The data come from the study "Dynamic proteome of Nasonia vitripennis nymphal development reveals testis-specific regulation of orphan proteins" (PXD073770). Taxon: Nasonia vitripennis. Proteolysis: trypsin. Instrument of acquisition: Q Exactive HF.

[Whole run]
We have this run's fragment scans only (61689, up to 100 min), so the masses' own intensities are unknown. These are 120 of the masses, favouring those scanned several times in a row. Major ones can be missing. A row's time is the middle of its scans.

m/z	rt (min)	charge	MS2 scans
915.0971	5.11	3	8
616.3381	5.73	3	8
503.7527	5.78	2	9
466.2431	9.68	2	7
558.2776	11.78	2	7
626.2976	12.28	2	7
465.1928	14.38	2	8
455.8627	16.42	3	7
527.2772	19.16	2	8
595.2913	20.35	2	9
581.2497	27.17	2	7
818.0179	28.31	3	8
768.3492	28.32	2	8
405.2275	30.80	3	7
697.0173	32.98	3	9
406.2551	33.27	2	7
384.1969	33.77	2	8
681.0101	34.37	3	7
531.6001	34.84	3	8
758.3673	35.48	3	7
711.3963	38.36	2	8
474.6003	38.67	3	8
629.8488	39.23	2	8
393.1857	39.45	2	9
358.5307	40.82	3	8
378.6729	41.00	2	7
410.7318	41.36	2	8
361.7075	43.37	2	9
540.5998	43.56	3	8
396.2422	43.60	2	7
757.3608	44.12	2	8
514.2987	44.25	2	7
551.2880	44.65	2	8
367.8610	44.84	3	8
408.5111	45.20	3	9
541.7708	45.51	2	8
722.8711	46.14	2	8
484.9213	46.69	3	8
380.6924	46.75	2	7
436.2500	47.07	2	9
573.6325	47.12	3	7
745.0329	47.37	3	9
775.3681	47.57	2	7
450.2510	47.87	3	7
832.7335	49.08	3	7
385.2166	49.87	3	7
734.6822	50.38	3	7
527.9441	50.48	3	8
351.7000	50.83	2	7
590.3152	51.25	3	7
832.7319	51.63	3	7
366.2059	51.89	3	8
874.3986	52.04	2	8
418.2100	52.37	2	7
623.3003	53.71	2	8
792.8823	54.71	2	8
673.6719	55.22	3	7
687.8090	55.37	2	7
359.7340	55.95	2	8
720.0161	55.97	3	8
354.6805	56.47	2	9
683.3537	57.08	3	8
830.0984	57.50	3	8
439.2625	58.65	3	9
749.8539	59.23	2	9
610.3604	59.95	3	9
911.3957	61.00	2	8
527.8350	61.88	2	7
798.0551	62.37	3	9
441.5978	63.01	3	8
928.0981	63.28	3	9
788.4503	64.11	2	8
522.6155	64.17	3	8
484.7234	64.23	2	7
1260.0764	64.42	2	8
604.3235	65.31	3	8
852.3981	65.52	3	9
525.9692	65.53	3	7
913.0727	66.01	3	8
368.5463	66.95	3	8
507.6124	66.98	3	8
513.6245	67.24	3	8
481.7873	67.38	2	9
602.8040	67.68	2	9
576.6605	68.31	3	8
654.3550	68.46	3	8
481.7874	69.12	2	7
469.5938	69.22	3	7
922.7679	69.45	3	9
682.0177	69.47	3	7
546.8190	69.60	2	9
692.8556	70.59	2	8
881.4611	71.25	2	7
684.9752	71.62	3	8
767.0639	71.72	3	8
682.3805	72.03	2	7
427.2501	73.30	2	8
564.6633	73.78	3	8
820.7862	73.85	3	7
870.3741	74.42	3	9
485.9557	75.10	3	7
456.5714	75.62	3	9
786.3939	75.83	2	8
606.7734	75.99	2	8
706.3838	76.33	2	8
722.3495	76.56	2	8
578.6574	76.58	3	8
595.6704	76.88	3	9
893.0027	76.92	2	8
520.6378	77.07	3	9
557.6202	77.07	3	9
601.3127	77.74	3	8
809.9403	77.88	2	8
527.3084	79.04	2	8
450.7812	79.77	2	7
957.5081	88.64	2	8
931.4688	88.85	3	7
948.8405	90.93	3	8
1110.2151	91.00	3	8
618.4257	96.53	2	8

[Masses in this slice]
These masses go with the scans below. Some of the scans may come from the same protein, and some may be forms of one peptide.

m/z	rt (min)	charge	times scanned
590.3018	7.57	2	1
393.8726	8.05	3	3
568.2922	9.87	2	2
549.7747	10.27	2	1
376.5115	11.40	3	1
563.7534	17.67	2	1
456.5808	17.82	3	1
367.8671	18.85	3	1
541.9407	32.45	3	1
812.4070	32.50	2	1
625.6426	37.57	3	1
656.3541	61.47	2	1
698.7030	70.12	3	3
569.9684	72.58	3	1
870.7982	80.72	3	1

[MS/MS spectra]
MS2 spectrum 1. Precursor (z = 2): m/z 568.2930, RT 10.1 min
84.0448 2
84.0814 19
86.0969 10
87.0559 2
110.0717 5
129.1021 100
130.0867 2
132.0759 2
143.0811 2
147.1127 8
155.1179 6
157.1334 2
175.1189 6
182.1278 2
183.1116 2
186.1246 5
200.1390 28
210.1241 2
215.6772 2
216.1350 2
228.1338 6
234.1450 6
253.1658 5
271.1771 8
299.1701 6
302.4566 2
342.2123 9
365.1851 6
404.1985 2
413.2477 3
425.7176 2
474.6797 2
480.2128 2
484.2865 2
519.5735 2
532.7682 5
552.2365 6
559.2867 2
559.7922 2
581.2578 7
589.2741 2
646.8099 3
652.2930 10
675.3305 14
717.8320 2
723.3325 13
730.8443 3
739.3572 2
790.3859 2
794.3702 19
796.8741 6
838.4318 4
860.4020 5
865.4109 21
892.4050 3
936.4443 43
Fragment matches:
84.0814 imm. K-NH3
129.1021 y1-H2O+
130.0867 y1-NH3+
143.0811 AA internal
147.1127 y1+
182.1278 b2-H2O+
183.1116 b2-NH3+
200.1390 b2+
216.1350 y2-H2O+
234.1450 y2+
253.1658 b3-H2O+
271.1771 b3+
342.2123 b4+
365.1851 y3+
413.2477 b5+
480.2128 y4+
484.2865 b6+
532.7682 y11++
559.2867 prec-H2O++
559.7922 prec-H2O++ isotope
581.2578 y5+
652.2930 y6+
723.3325 y7+
794.3702 y8+
865.4109 y9+
936.4443 y10+
Sequence: AKAAAAATDMSK
Match confidence: 99%

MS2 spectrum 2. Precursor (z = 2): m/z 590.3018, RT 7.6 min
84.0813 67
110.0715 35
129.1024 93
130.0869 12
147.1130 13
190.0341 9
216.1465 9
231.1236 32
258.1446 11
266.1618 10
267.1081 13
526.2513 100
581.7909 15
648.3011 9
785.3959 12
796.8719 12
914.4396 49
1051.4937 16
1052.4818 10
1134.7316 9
Fragment matches:
84.0813 imm. K-NH3
110.0715 imm. H
129.1024 y1-H2O+
130.0869 y1-NH3+
147.1130 y1+
258.1446 y2-H2O+
266.1618 b2+
267.1081 HE internal
526.2513 b4+
581.7909 prec-NH3++
785.3959 y6+
914.4396 y7+
1051.4937 y8+
Sequence: KHEMHLQEK
Match confidence: 99%

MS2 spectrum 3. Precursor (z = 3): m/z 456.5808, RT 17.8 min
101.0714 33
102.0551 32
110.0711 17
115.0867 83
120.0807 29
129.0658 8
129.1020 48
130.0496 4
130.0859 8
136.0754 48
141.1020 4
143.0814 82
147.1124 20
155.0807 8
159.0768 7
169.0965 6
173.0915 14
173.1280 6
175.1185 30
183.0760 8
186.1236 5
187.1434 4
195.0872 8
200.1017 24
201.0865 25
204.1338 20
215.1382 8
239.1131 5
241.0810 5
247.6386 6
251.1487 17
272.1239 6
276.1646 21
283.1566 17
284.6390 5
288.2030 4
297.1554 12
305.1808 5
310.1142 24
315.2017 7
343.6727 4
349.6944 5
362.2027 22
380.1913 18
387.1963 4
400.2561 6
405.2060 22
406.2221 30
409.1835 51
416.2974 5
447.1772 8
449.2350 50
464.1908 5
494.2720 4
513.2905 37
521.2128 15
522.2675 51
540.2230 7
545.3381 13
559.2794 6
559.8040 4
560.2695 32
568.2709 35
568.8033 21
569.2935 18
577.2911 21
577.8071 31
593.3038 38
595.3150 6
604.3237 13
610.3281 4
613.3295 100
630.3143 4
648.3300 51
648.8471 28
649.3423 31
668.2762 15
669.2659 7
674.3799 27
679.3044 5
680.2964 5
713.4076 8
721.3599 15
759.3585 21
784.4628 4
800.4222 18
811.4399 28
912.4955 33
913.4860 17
Fragment matches:
102.0551 imm. E
110.0711 imm. H
115.0867 a2+
143.0814 b2+
175.1185 y1+
186.1236 a3+
272.1239 AAE internal
288.2030 y2+
406.2221 y6++
416.2974 y3+
513.2905 y8++
545.3381 y4+
568.8033 y9-H2O++
569.2935 y9-NH3++
577.8071 y9++
604.3237 y10-H2O++
613.3295 y10++
648.8471 y11++
674.3799 y5+
811.4399 y6+
912.4955 y7+
Sequence: AAAEITHEEKLR
Match confidence: 99%
Likely co-fragmented peptide: IHEC[+57.0215]EEYETR (3+, m/z 455.86): b2+ 251.1487, y2+ 276.1646, b3+ 380.1913, y3+ 405.2060, b4+ 540.2230, y4+ 568.2709, b5+ 669.2659

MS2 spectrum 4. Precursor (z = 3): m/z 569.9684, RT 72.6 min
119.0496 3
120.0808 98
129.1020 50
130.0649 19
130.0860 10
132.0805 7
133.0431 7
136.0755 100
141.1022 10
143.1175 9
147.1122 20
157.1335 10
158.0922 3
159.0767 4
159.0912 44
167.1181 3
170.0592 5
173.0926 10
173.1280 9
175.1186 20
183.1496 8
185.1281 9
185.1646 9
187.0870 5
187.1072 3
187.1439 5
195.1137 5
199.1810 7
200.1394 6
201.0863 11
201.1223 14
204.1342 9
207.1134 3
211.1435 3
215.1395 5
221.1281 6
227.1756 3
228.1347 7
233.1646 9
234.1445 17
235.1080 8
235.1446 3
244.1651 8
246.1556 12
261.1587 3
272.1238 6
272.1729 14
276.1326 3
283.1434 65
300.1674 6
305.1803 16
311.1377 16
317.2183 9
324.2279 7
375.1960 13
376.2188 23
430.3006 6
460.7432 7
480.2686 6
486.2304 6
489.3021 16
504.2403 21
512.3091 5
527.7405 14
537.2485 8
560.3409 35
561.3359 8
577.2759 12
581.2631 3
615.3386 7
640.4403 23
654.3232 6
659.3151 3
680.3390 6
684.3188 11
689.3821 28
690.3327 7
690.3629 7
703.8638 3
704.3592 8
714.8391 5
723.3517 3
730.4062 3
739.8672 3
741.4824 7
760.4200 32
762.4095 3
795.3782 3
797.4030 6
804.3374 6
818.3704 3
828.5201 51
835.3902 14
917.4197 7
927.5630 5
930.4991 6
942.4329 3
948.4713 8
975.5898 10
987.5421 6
Fragment matches:
120.0808 imm. F
129.1020 y1-H2O+
130.0860 y1-NH3+
147.1122 y1+
159.0912 imm. W
228.1347 GGI internal
234.1445 y2+
272.1238 AEA internal
305.1803 y3+
376.2188 y4+
489.3021 y5+
560.3409 y6+
689.3821 y7+
760.4200 y8+
818.3704 b7-NH3+
835.3902 b7+
948.4713 b8+
987.5421 y11+
Sequence: MKWFQGGIAEAIAASK
Match confidence: 99%

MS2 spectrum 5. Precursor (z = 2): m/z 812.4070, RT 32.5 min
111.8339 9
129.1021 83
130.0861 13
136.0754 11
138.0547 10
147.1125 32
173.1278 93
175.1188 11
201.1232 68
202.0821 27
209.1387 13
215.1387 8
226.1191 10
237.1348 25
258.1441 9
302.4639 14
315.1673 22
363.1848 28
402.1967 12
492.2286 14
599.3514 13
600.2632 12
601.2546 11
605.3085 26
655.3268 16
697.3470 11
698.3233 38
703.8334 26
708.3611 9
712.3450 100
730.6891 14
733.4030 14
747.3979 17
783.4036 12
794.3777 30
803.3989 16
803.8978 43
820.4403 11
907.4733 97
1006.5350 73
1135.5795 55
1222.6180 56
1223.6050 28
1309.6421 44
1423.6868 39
Fragment matches:
129.1021 y1-H2O+
130.0861 y1-NH3+
147.1125 y1+
173.1278 a2+
201.1232 b2+
202.0821 NS internal
258.1441 y2-H2O+
315.1673 b3+
363.1848 y3+
402.1967 b4+
492.2286 y4+
600.2632 b6-H2O+
605.3085 y5+
655.3268 y12++
703.8334 y13-NH3++
712.3450 y13++
733.4030 y6+
803.3989 prec-H2O++
803.8978 prec-NH3++
820.4403 y7+
907.4733 y8+
1006.5350 y9+
1135.5795 y10+
1222.6180 y11+
1309.6421 y12+
1423.6868 y13+
Sequence: SLNSSEVSSKLESEK
Match confidence: 99%

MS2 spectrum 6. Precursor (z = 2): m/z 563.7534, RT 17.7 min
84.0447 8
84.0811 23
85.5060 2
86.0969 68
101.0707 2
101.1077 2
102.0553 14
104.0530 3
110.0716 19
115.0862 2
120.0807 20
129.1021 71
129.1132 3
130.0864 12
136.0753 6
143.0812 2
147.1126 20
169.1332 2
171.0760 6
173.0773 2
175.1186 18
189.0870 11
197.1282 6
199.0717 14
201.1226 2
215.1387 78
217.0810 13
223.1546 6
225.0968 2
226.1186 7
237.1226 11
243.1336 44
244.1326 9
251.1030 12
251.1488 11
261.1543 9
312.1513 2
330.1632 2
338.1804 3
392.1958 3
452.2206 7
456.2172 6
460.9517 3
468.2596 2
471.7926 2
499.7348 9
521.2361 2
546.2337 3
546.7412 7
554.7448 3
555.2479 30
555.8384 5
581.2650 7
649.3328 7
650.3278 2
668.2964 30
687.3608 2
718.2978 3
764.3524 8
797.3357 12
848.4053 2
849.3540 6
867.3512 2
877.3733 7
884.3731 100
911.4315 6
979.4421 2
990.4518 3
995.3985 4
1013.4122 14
Fragment matches:
84.0447 imm. E-H2O
86.0969 imm. L/I
102.0553 imm. E
129.1132 imm. R
136.0753 imm. Y
175.1186 y1+
189.0870 ES-CO internal
199.0717 ES-H2O internal
215.1387 a2+
217.0810 ES internal
243.1336 b2+
312.1513 b3-H2O+
330.1632 b3+
338.1804 y2+
452.2206 y3+
546.2337 b5+
554.7448 prec-H2O++
555.2479 prec-NH3++
581.2650 y4+
668.2964 y5+
797.3357 y6+
867.3512 y7-NH3+
884.3731 y7+
995.3985 y8-H2O+
1013.4122 y8+
Sequence: LESESENYR
Match confidence: 99%

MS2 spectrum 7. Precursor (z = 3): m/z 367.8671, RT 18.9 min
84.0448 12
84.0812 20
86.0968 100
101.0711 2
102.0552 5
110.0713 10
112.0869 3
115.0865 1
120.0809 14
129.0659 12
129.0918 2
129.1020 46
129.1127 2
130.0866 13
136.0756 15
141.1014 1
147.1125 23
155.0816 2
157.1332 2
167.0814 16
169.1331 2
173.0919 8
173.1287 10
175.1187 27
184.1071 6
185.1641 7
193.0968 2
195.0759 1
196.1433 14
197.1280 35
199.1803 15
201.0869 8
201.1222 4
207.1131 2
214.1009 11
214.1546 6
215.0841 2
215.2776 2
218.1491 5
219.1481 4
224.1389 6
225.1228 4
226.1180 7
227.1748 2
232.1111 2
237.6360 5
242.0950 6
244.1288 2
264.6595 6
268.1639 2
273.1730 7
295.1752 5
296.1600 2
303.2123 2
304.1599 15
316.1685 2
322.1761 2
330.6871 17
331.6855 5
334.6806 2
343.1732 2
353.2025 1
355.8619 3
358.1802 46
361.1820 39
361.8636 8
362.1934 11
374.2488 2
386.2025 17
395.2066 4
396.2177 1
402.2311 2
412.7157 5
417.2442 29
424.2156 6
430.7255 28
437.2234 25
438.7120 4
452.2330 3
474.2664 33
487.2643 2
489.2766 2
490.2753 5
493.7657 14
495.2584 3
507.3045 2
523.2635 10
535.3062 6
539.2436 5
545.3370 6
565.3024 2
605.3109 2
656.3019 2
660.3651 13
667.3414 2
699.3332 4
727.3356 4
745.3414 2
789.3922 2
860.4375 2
Fragment matches:
84.0448 imm. E-H2O
84.0812 imm. K-NH3
86.0968 imm. L/I
101.0711 a1+
102.0552 imm. E
112.0869 imm. R-NH3
129.1127 imm. R
175.1187 y1+
214.1546 a2+
224.1389 b2-H2O+
225.1228 b2-NH3+
264.6595 y4-NH3++
273.1730 y4++
295.1752 b3-H2O+
296.1600 b3-NH3+
304.1599 y2+
322.1761 y5-NH3++
330.6871 y5++
343.1732 b6++
361.8636 prec-H2O+++
362.1934 prec-NH3+++
386.2025 y6-H2O++
395.2066 y6++
417.2442 y3+
424.2156 b4-H2O+
430.7255 y7++
487.2643 y8++
539.2436 b5-H2O+
545.3370 y4+
660.3651 y5+
667.3414 b6-H2O+
860.4375 y7+
Sequence: QIAEDKLER
Match confidence: 99%

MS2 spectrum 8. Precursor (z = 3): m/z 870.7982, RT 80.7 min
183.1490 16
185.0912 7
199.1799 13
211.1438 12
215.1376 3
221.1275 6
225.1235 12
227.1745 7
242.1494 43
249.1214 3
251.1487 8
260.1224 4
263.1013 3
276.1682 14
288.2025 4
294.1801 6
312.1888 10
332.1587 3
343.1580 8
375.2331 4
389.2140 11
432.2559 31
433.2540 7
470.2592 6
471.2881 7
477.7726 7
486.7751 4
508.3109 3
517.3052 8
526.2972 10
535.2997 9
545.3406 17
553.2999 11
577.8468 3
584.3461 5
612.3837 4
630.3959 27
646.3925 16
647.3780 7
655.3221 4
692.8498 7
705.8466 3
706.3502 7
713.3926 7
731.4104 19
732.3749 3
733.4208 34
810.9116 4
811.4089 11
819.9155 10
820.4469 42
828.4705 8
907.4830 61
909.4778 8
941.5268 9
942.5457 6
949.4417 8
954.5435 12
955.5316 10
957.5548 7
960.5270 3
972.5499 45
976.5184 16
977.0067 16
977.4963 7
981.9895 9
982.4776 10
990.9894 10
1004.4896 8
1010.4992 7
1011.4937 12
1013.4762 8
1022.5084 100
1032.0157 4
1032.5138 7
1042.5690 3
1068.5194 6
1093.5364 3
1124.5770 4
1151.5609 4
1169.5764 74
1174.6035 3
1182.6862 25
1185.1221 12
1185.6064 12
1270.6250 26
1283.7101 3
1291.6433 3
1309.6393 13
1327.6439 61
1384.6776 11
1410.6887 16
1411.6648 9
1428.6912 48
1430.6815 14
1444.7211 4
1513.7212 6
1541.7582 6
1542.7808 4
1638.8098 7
Fragment matches:
183.1490 LP-CO internal
185.0912 SP internal
211.1438 LP internal
215.1376 IT internal
221.1275 TF-CO internal
225.1235 b2-NH3+
242.1494 b2+
249.1214 TF internal
260.1224 TGT internal
263.1013 FD internal
276.1682 FK internal
288.2025 y2+
294.1801 LPT-H2O internal
312.1888 LPT internal
343.1580 PTGS internal
375.2331 y3+
389.2140 b3+
432.2559 y4+
470.2592 PITGT internal
477.7726 b9-H2O++
486.7751 b9++
517.3052 b4+
526.2972 b10-H2O++
535.2997 b10++
545.3406 y5+
553.2999 PTGSPI internal
612.3837 b5-H2O+
630.3959 b5+
646.3925 y6+
655.3221 y13-H2O++
705.8466 y14-H2O++
733.4208 y7+
810.9116 y16-H2O++
811.4089 y16-NH3++
819.9155 y16++
820.4469 y8+
907.4830 y9+
954.5435 b9-H2O+
955.5316 b9-NH3+
972.5499 b9+
981.9895 y20-H2O++
982.4776 y20-NH3++
990.9894 y20++
1004.4896 y10-H2O+
1022.5084 y10+
1151.5609 y11-H2O+
1169.5764 y11+
1182.6862 b11+
1185.1221 y23++
1270.6250 y12+
1309.6393 y13-H2O+
1327.6439 y13+
1410.6887 y14-H2O+
1411.6648 y14-NH3+
1428.6912 y14+
1541.7582 y15+
1638.8098 y16+
Sequence: IQFKLPTGSPITGTFDSSSTLGSLR
Match confidence: 99%

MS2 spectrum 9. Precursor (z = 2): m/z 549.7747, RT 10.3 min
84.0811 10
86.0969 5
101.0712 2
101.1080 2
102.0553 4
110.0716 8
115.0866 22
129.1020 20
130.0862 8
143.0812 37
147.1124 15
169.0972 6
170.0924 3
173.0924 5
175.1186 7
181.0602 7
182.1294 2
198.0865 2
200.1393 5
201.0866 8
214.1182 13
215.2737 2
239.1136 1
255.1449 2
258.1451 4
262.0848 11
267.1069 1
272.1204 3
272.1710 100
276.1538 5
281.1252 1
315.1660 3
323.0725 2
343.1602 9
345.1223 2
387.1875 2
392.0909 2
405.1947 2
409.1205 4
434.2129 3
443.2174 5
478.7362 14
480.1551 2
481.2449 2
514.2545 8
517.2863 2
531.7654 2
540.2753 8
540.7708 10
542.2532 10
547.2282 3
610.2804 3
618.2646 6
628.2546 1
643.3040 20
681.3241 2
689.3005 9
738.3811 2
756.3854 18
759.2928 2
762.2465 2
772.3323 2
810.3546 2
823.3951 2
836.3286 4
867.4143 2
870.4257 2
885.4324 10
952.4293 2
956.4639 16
Compared with scan 3, the neutral mass is about 269.19 Da lighter. Shared peaks include that scan's b2+. Moved by the same mass: that scan's y3+ to 147.1124 (y1+ here), y4+ to 276.1538 (y2+ here), y5+ to 405.1947 (y3+ here), y6+ to 542.2532 (y4+ here), y7+ to 643.3040 (y5+ here).
Fragment matches:
84.0811 imm. K-NH3
86.0969 imm. L/I
101.1080 imm. K
102.0553 imm. E
110.0716 imm. H
115.0866 a2+
129.1020 y1-H2O+
130.0862 y1-NH3+
143.0812 b2+
147.1124 y1+
173.0924 AE-CO internal
201.0866 AE internal
214.1182 b3+
239.1136 TH internal
258.1451 y2-H2O+
267.1069 HE internal
276.1538 y2+
315.1660 a4+
343.1602 b4+
387.1875 y3-H2O+
405.1947 y3+
434.2129 y7-H2O++
443.2174 y7++
478.7362 y8++
514.2545 y9++
540.7708 prec-H2O++
542.2532 y4+
643.3040 y5+
738.3811 y6-H2O+
756.3854 y6+
823.3951 b8+
867.4143 y7-H2O+
885.4324 y7+
952.4293 b9+
956.4639 y8+
Sequence: AAAEITHEEK
Match confidence: 99%
Likely co-fragmented peptide: NM[+15.9949]M[+15.9949]AAC[+57.0215]DPR (2+, m/z 549.21): y1+ 175.1186, b2+ 262.0848, y2+ 272.1710, b3+ 409.1205, b4+ 480.1551, y4+ 547.2282, y5+ 618.2646, y6+ 689.3005

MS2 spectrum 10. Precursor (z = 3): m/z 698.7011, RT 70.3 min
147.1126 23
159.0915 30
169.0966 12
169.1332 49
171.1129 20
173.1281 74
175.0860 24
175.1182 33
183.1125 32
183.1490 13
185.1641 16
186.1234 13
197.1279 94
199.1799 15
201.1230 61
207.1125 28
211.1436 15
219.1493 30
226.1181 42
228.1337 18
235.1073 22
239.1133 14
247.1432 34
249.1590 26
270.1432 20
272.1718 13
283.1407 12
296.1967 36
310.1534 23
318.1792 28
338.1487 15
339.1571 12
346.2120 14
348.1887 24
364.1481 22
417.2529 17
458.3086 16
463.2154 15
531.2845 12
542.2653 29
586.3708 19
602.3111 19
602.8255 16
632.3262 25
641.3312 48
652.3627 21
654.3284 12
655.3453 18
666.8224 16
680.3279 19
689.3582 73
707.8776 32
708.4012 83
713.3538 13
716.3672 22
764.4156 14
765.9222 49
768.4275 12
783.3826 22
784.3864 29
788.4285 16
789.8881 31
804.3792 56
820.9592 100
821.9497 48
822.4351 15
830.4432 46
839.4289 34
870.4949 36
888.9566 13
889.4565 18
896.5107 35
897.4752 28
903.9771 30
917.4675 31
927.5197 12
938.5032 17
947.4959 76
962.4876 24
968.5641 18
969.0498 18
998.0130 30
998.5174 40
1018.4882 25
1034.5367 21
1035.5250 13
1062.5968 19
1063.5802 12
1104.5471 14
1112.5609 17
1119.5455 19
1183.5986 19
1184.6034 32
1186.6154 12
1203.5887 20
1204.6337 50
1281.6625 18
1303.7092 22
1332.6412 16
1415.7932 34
Fragment matches:
171.1129 b2+
175.1182 y1+
318.1792 b3+
417.2529 b4+
602.3111 y11++
666.8224 y12++
689.3582 y6+
716.3672 y13++
788.4285 y7+
789.8881 y14++
839.4289 y15++
888.9566 y16++
889.4565 y16++ isotope
962.4876 y17++
1018.4882 y9+
1203.5887 y11+
1332.6412 y12+
Sequence: AVFVVFVEGKDDVSQEVAR
Match confidence: 90%
Likely co-fragmented peptide: VTSFEVQVGLHELLGHGSGK (3+, m/z 698.70): y1+ 147.1126, b2+ 201.1230, y4+ 348.1887, y6+ 542.2653, y9+ 897.4752, y10+ 1034.5367, y13+ 1303.7092

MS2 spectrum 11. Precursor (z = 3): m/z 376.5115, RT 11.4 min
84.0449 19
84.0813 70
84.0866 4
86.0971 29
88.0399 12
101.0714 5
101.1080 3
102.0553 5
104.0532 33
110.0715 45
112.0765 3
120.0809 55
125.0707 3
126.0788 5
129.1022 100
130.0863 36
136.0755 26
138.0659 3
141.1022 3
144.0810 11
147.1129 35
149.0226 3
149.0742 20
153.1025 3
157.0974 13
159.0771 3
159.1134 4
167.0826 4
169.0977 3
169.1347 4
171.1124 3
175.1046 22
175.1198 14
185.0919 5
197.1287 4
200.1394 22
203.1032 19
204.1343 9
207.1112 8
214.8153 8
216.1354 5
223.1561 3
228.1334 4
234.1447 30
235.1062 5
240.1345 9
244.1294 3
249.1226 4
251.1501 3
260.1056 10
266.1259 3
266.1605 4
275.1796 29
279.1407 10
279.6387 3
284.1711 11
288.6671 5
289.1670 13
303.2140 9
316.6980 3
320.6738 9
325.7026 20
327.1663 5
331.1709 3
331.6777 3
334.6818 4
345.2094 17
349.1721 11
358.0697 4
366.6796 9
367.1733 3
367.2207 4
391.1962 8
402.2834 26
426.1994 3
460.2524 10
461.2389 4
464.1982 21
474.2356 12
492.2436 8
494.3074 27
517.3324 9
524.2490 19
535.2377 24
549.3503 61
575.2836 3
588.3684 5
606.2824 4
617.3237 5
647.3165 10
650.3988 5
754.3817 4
Fragment matches:
84.0813 imm. K-NH3
88.0399 imm. D
101.1080 a1+
120.0809 imm. F
129.1022 y1-H2O+
130.0863 y1-NH3+
147.1129 y1+
216.1354 a2+
234.1447 y2+
244.1294 b2+
349.1721 y3+
391.1962 b3+
464.1982 y4+
474.2356 b4-H2O+
492.2436 b4+
535.2377 y5+
575.2836 b5-H2O+
Sequence: KDFTTADDSK
Match confidence: 99%

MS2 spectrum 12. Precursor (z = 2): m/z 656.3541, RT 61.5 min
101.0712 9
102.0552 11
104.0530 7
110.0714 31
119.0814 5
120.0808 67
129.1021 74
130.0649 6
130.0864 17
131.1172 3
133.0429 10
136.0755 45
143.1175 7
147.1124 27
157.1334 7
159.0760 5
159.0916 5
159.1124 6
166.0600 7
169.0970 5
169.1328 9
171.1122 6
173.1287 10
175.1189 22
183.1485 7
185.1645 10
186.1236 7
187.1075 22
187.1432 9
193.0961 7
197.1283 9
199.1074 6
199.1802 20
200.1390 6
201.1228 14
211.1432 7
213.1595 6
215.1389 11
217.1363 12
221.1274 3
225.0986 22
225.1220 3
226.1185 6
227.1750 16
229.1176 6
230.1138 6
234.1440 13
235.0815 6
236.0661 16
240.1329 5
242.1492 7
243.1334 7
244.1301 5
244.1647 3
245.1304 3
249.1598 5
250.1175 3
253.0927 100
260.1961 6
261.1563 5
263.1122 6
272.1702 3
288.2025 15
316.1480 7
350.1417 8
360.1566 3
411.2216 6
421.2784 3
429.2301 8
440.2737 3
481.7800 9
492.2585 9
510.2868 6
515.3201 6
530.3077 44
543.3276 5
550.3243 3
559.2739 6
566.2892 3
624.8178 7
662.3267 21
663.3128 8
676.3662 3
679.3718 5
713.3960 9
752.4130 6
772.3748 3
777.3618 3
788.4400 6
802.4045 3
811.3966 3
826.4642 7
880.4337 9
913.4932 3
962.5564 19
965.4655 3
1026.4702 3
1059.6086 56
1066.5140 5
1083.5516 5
Fragment matches:
102.0552 imm. E
110.0714 imm. H
129.1021 y1-H2O+
130.0864 y1-NH3+
136.0755 imm. Y
147.1124 y1+
225.0986 a2+
234.1440 y2+
235.0815 b2-H2O+
253.0927 b2+
350.1417 b3+
421.2784 PPLI internal
481.7800 y8++
510.2868 y4+
530.3077 y9++
550.3243 PPLIE internal
752.4130 y6+
802.4045 b7+
962.5564 y8+
965.4655 b8+
1059.6086 y9+
Sequence: DHPPLIEYLSK
Match confidence: 99%

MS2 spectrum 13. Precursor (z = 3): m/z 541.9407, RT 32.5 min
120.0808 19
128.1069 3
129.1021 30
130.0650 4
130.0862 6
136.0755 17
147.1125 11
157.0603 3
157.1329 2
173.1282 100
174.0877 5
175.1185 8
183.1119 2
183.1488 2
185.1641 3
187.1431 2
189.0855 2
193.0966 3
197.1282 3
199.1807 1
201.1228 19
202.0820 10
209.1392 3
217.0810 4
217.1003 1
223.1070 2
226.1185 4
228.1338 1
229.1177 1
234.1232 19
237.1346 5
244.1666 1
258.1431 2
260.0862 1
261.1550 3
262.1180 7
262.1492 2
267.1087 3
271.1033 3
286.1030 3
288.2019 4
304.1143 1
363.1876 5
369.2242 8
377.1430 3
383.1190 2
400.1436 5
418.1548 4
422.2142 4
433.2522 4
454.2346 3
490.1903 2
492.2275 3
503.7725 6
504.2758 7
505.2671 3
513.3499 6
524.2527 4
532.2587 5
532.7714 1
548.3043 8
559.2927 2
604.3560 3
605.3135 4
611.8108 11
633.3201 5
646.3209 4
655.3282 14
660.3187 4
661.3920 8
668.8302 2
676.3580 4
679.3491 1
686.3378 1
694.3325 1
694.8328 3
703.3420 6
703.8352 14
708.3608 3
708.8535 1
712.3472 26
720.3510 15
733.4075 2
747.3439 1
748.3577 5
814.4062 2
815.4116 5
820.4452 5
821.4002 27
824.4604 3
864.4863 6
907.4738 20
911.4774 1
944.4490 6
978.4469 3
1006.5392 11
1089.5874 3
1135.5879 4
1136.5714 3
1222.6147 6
Same neutral mass as scan 5, in a different charge state and at about the same time. Shared peaks include scan 5's y6+, y7+, y8+, y9+, y10+, y11+, y12++ and y13++.
Fragment matches:
129.1021 y1-H2O+
130.0862 y1-NH3+
147.1125 y1+
173.1282 a2+
174.0877 NS-CO internal
183.1119 b2-H2O+
189.0855 SE-CO internal
201.1228 b2+
202.0820 NS internal
217.0810 SE internal
228.1338 LN internal
229.1177 EV internal
258.1431 y2-H2O+
286.1030 SSE-H2O internal
304.1143 SSE internal
363.1876 y3+
418.1548 NSSE internal
454.2346 y8++
492.2275 y4+
503.7725 y9++
504.2758 y9++ isotope
559.2927 y10-H2O++
605.3135 y5+
611.8108 y11++
646.3209 y12-H2O++
655.3282 y12++
703.3420 y13-H2O++
703.8352 y13-NH3++
712.3472 y13++
733.4075 y6+
820.4452 y7+
907.4738 y8+
1006.5392 y9+
1135.5879 y10+
1222.6147 y11+
Sequence: SLNSSEVSSKLESEK
Match confidence: 99%

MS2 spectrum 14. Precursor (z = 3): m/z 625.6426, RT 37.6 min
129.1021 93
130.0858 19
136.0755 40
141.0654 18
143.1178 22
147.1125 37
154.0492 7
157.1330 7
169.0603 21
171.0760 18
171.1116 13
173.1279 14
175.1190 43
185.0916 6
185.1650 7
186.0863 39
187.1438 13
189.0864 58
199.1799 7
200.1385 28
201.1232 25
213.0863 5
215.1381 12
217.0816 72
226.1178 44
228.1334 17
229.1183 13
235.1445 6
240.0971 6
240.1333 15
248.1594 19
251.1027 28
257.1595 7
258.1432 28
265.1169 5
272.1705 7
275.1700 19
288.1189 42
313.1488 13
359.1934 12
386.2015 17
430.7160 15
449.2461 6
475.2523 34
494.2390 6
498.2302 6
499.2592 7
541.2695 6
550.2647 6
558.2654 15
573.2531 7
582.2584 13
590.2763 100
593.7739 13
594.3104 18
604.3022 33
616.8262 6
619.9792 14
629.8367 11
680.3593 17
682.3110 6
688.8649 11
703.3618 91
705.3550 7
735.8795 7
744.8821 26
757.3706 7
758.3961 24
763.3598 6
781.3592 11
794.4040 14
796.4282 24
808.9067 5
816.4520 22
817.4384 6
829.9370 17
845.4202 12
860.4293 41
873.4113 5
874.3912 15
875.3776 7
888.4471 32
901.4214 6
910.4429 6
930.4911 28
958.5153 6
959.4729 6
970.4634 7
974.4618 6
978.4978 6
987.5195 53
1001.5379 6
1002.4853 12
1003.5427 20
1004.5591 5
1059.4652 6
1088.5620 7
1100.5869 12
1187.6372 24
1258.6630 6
Fragment matches:
129.1021 y1-H2O+
130.0858 y1-NH3+
147.1125 y1+
169.0603 b2-NH3+
186.0863 b2+
257.1595 y2-H2O+
258.1432 y2-NH3+
275.1700 y2+
313.1488 PQS internal
386.2015 y3-H2O+
475.2523 y4+
498.2302 b5+
573.2531 y5-NH3+
582.2584 b6-NH3+
590.2763 y5+
682.3110 b7-H2O+
703.3618 y6+
816.4520 y7+
845.4202 y16++
874.3912 b9+
930.4911 y8+
1001.5379 y9+
1059.4652 b11+
1088.5620 y10+
Sequence: ANPQSTTSSANLIDAEQK
Match confidence: 99%

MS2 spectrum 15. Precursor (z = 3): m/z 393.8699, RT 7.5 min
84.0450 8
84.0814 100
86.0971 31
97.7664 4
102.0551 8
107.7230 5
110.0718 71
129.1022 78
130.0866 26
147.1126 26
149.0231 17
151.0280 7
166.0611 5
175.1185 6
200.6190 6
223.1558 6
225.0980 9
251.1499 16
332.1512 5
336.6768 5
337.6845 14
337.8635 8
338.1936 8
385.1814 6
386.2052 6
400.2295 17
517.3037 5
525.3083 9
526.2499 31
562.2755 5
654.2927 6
Fragment matches:
84.0450 imm. E-H2O
84.0814 imm. K-NH3
86.0971 imm. L/I
102.0551 imm. E
110.0718 imm. H
129.1022 y1-H2O+
130.0866 y1-NH3+
147.1126 y1+
332.1512 b5++
386.2052 y3-H2O+
517.3037 y4+
526.2499 b4+
Sequence: KHEMHLQEK
Match confidence: 90%

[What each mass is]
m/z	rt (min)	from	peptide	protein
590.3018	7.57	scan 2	KHEMHLQEK	UBX domain-containing protein 4 (A0A7M7G2K5)
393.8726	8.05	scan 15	KHEMHLQEK	UBX domain-containing protein 4 (A0A7M7G2K5)
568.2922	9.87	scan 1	AKAAAAATDMSK	UBX domain-containing protein 4 (A0A7M7G2K5)
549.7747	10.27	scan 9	AAAEITHEEK	UBX domain-containing protein 4 (A0A7M7G2K5)
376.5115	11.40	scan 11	KDFTTADDSK	UBX domain-containing protein 4 (A0A7M7G2K5)
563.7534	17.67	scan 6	LESESENYR	UBX domain-containing protein 4 (A0A7M7G2K5)
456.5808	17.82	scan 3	AAAEITHEEKLR	UBX domain-containing protein 4 (A0A7M7G2K5)
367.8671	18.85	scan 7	QIAEDKLER	UBX domain-containing protein 4 (A0A7M7G2K5)
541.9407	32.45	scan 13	SLNSSEVSSKLESEK	UBX domain-containing protein 4 (A0A7M7G2K5)
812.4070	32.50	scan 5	SLNSSEVSSKLESEK	UBX domain-containing protein 4 (A0A7M7G2K5)
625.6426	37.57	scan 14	ANPQSTTSSANLIDAEQK	UBX domain-containing protein 4 (A0A7M7G2K5)
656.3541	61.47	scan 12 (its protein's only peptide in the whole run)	DHPPLIEYLSK	Lipase maturation factor (A0A7M7HA50) (rests on one peptide)
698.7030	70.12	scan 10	AVFVVFVEGKDDVSQEVAR	UBX domain-containing protein 4 (A0A7M7G2K5)
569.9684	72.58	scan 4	MKWFQGGIAEAIAASK	UBX domain-containing protein 4 (A0A7M7G2K5)
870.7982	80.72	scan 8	IQFKLPTGSPITGTFDSSSTLGSLR	UBX domain-containing protein 4 (A0A7M7G2K5)

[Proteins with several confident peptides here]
- Scans 1, 2, 3, 4, 5, 6, 7, 8, 9, 10, 11, 13, 14 and 15: 12 peptides of UBX domain-containing protein 4 (A0A7M7G2K5). These scans cover residues 1-16, 20-53, 59-67, 114-131, 178-189, 260-268, 271-279, 294-305, 308-332 and 355-364 of its 501 residues.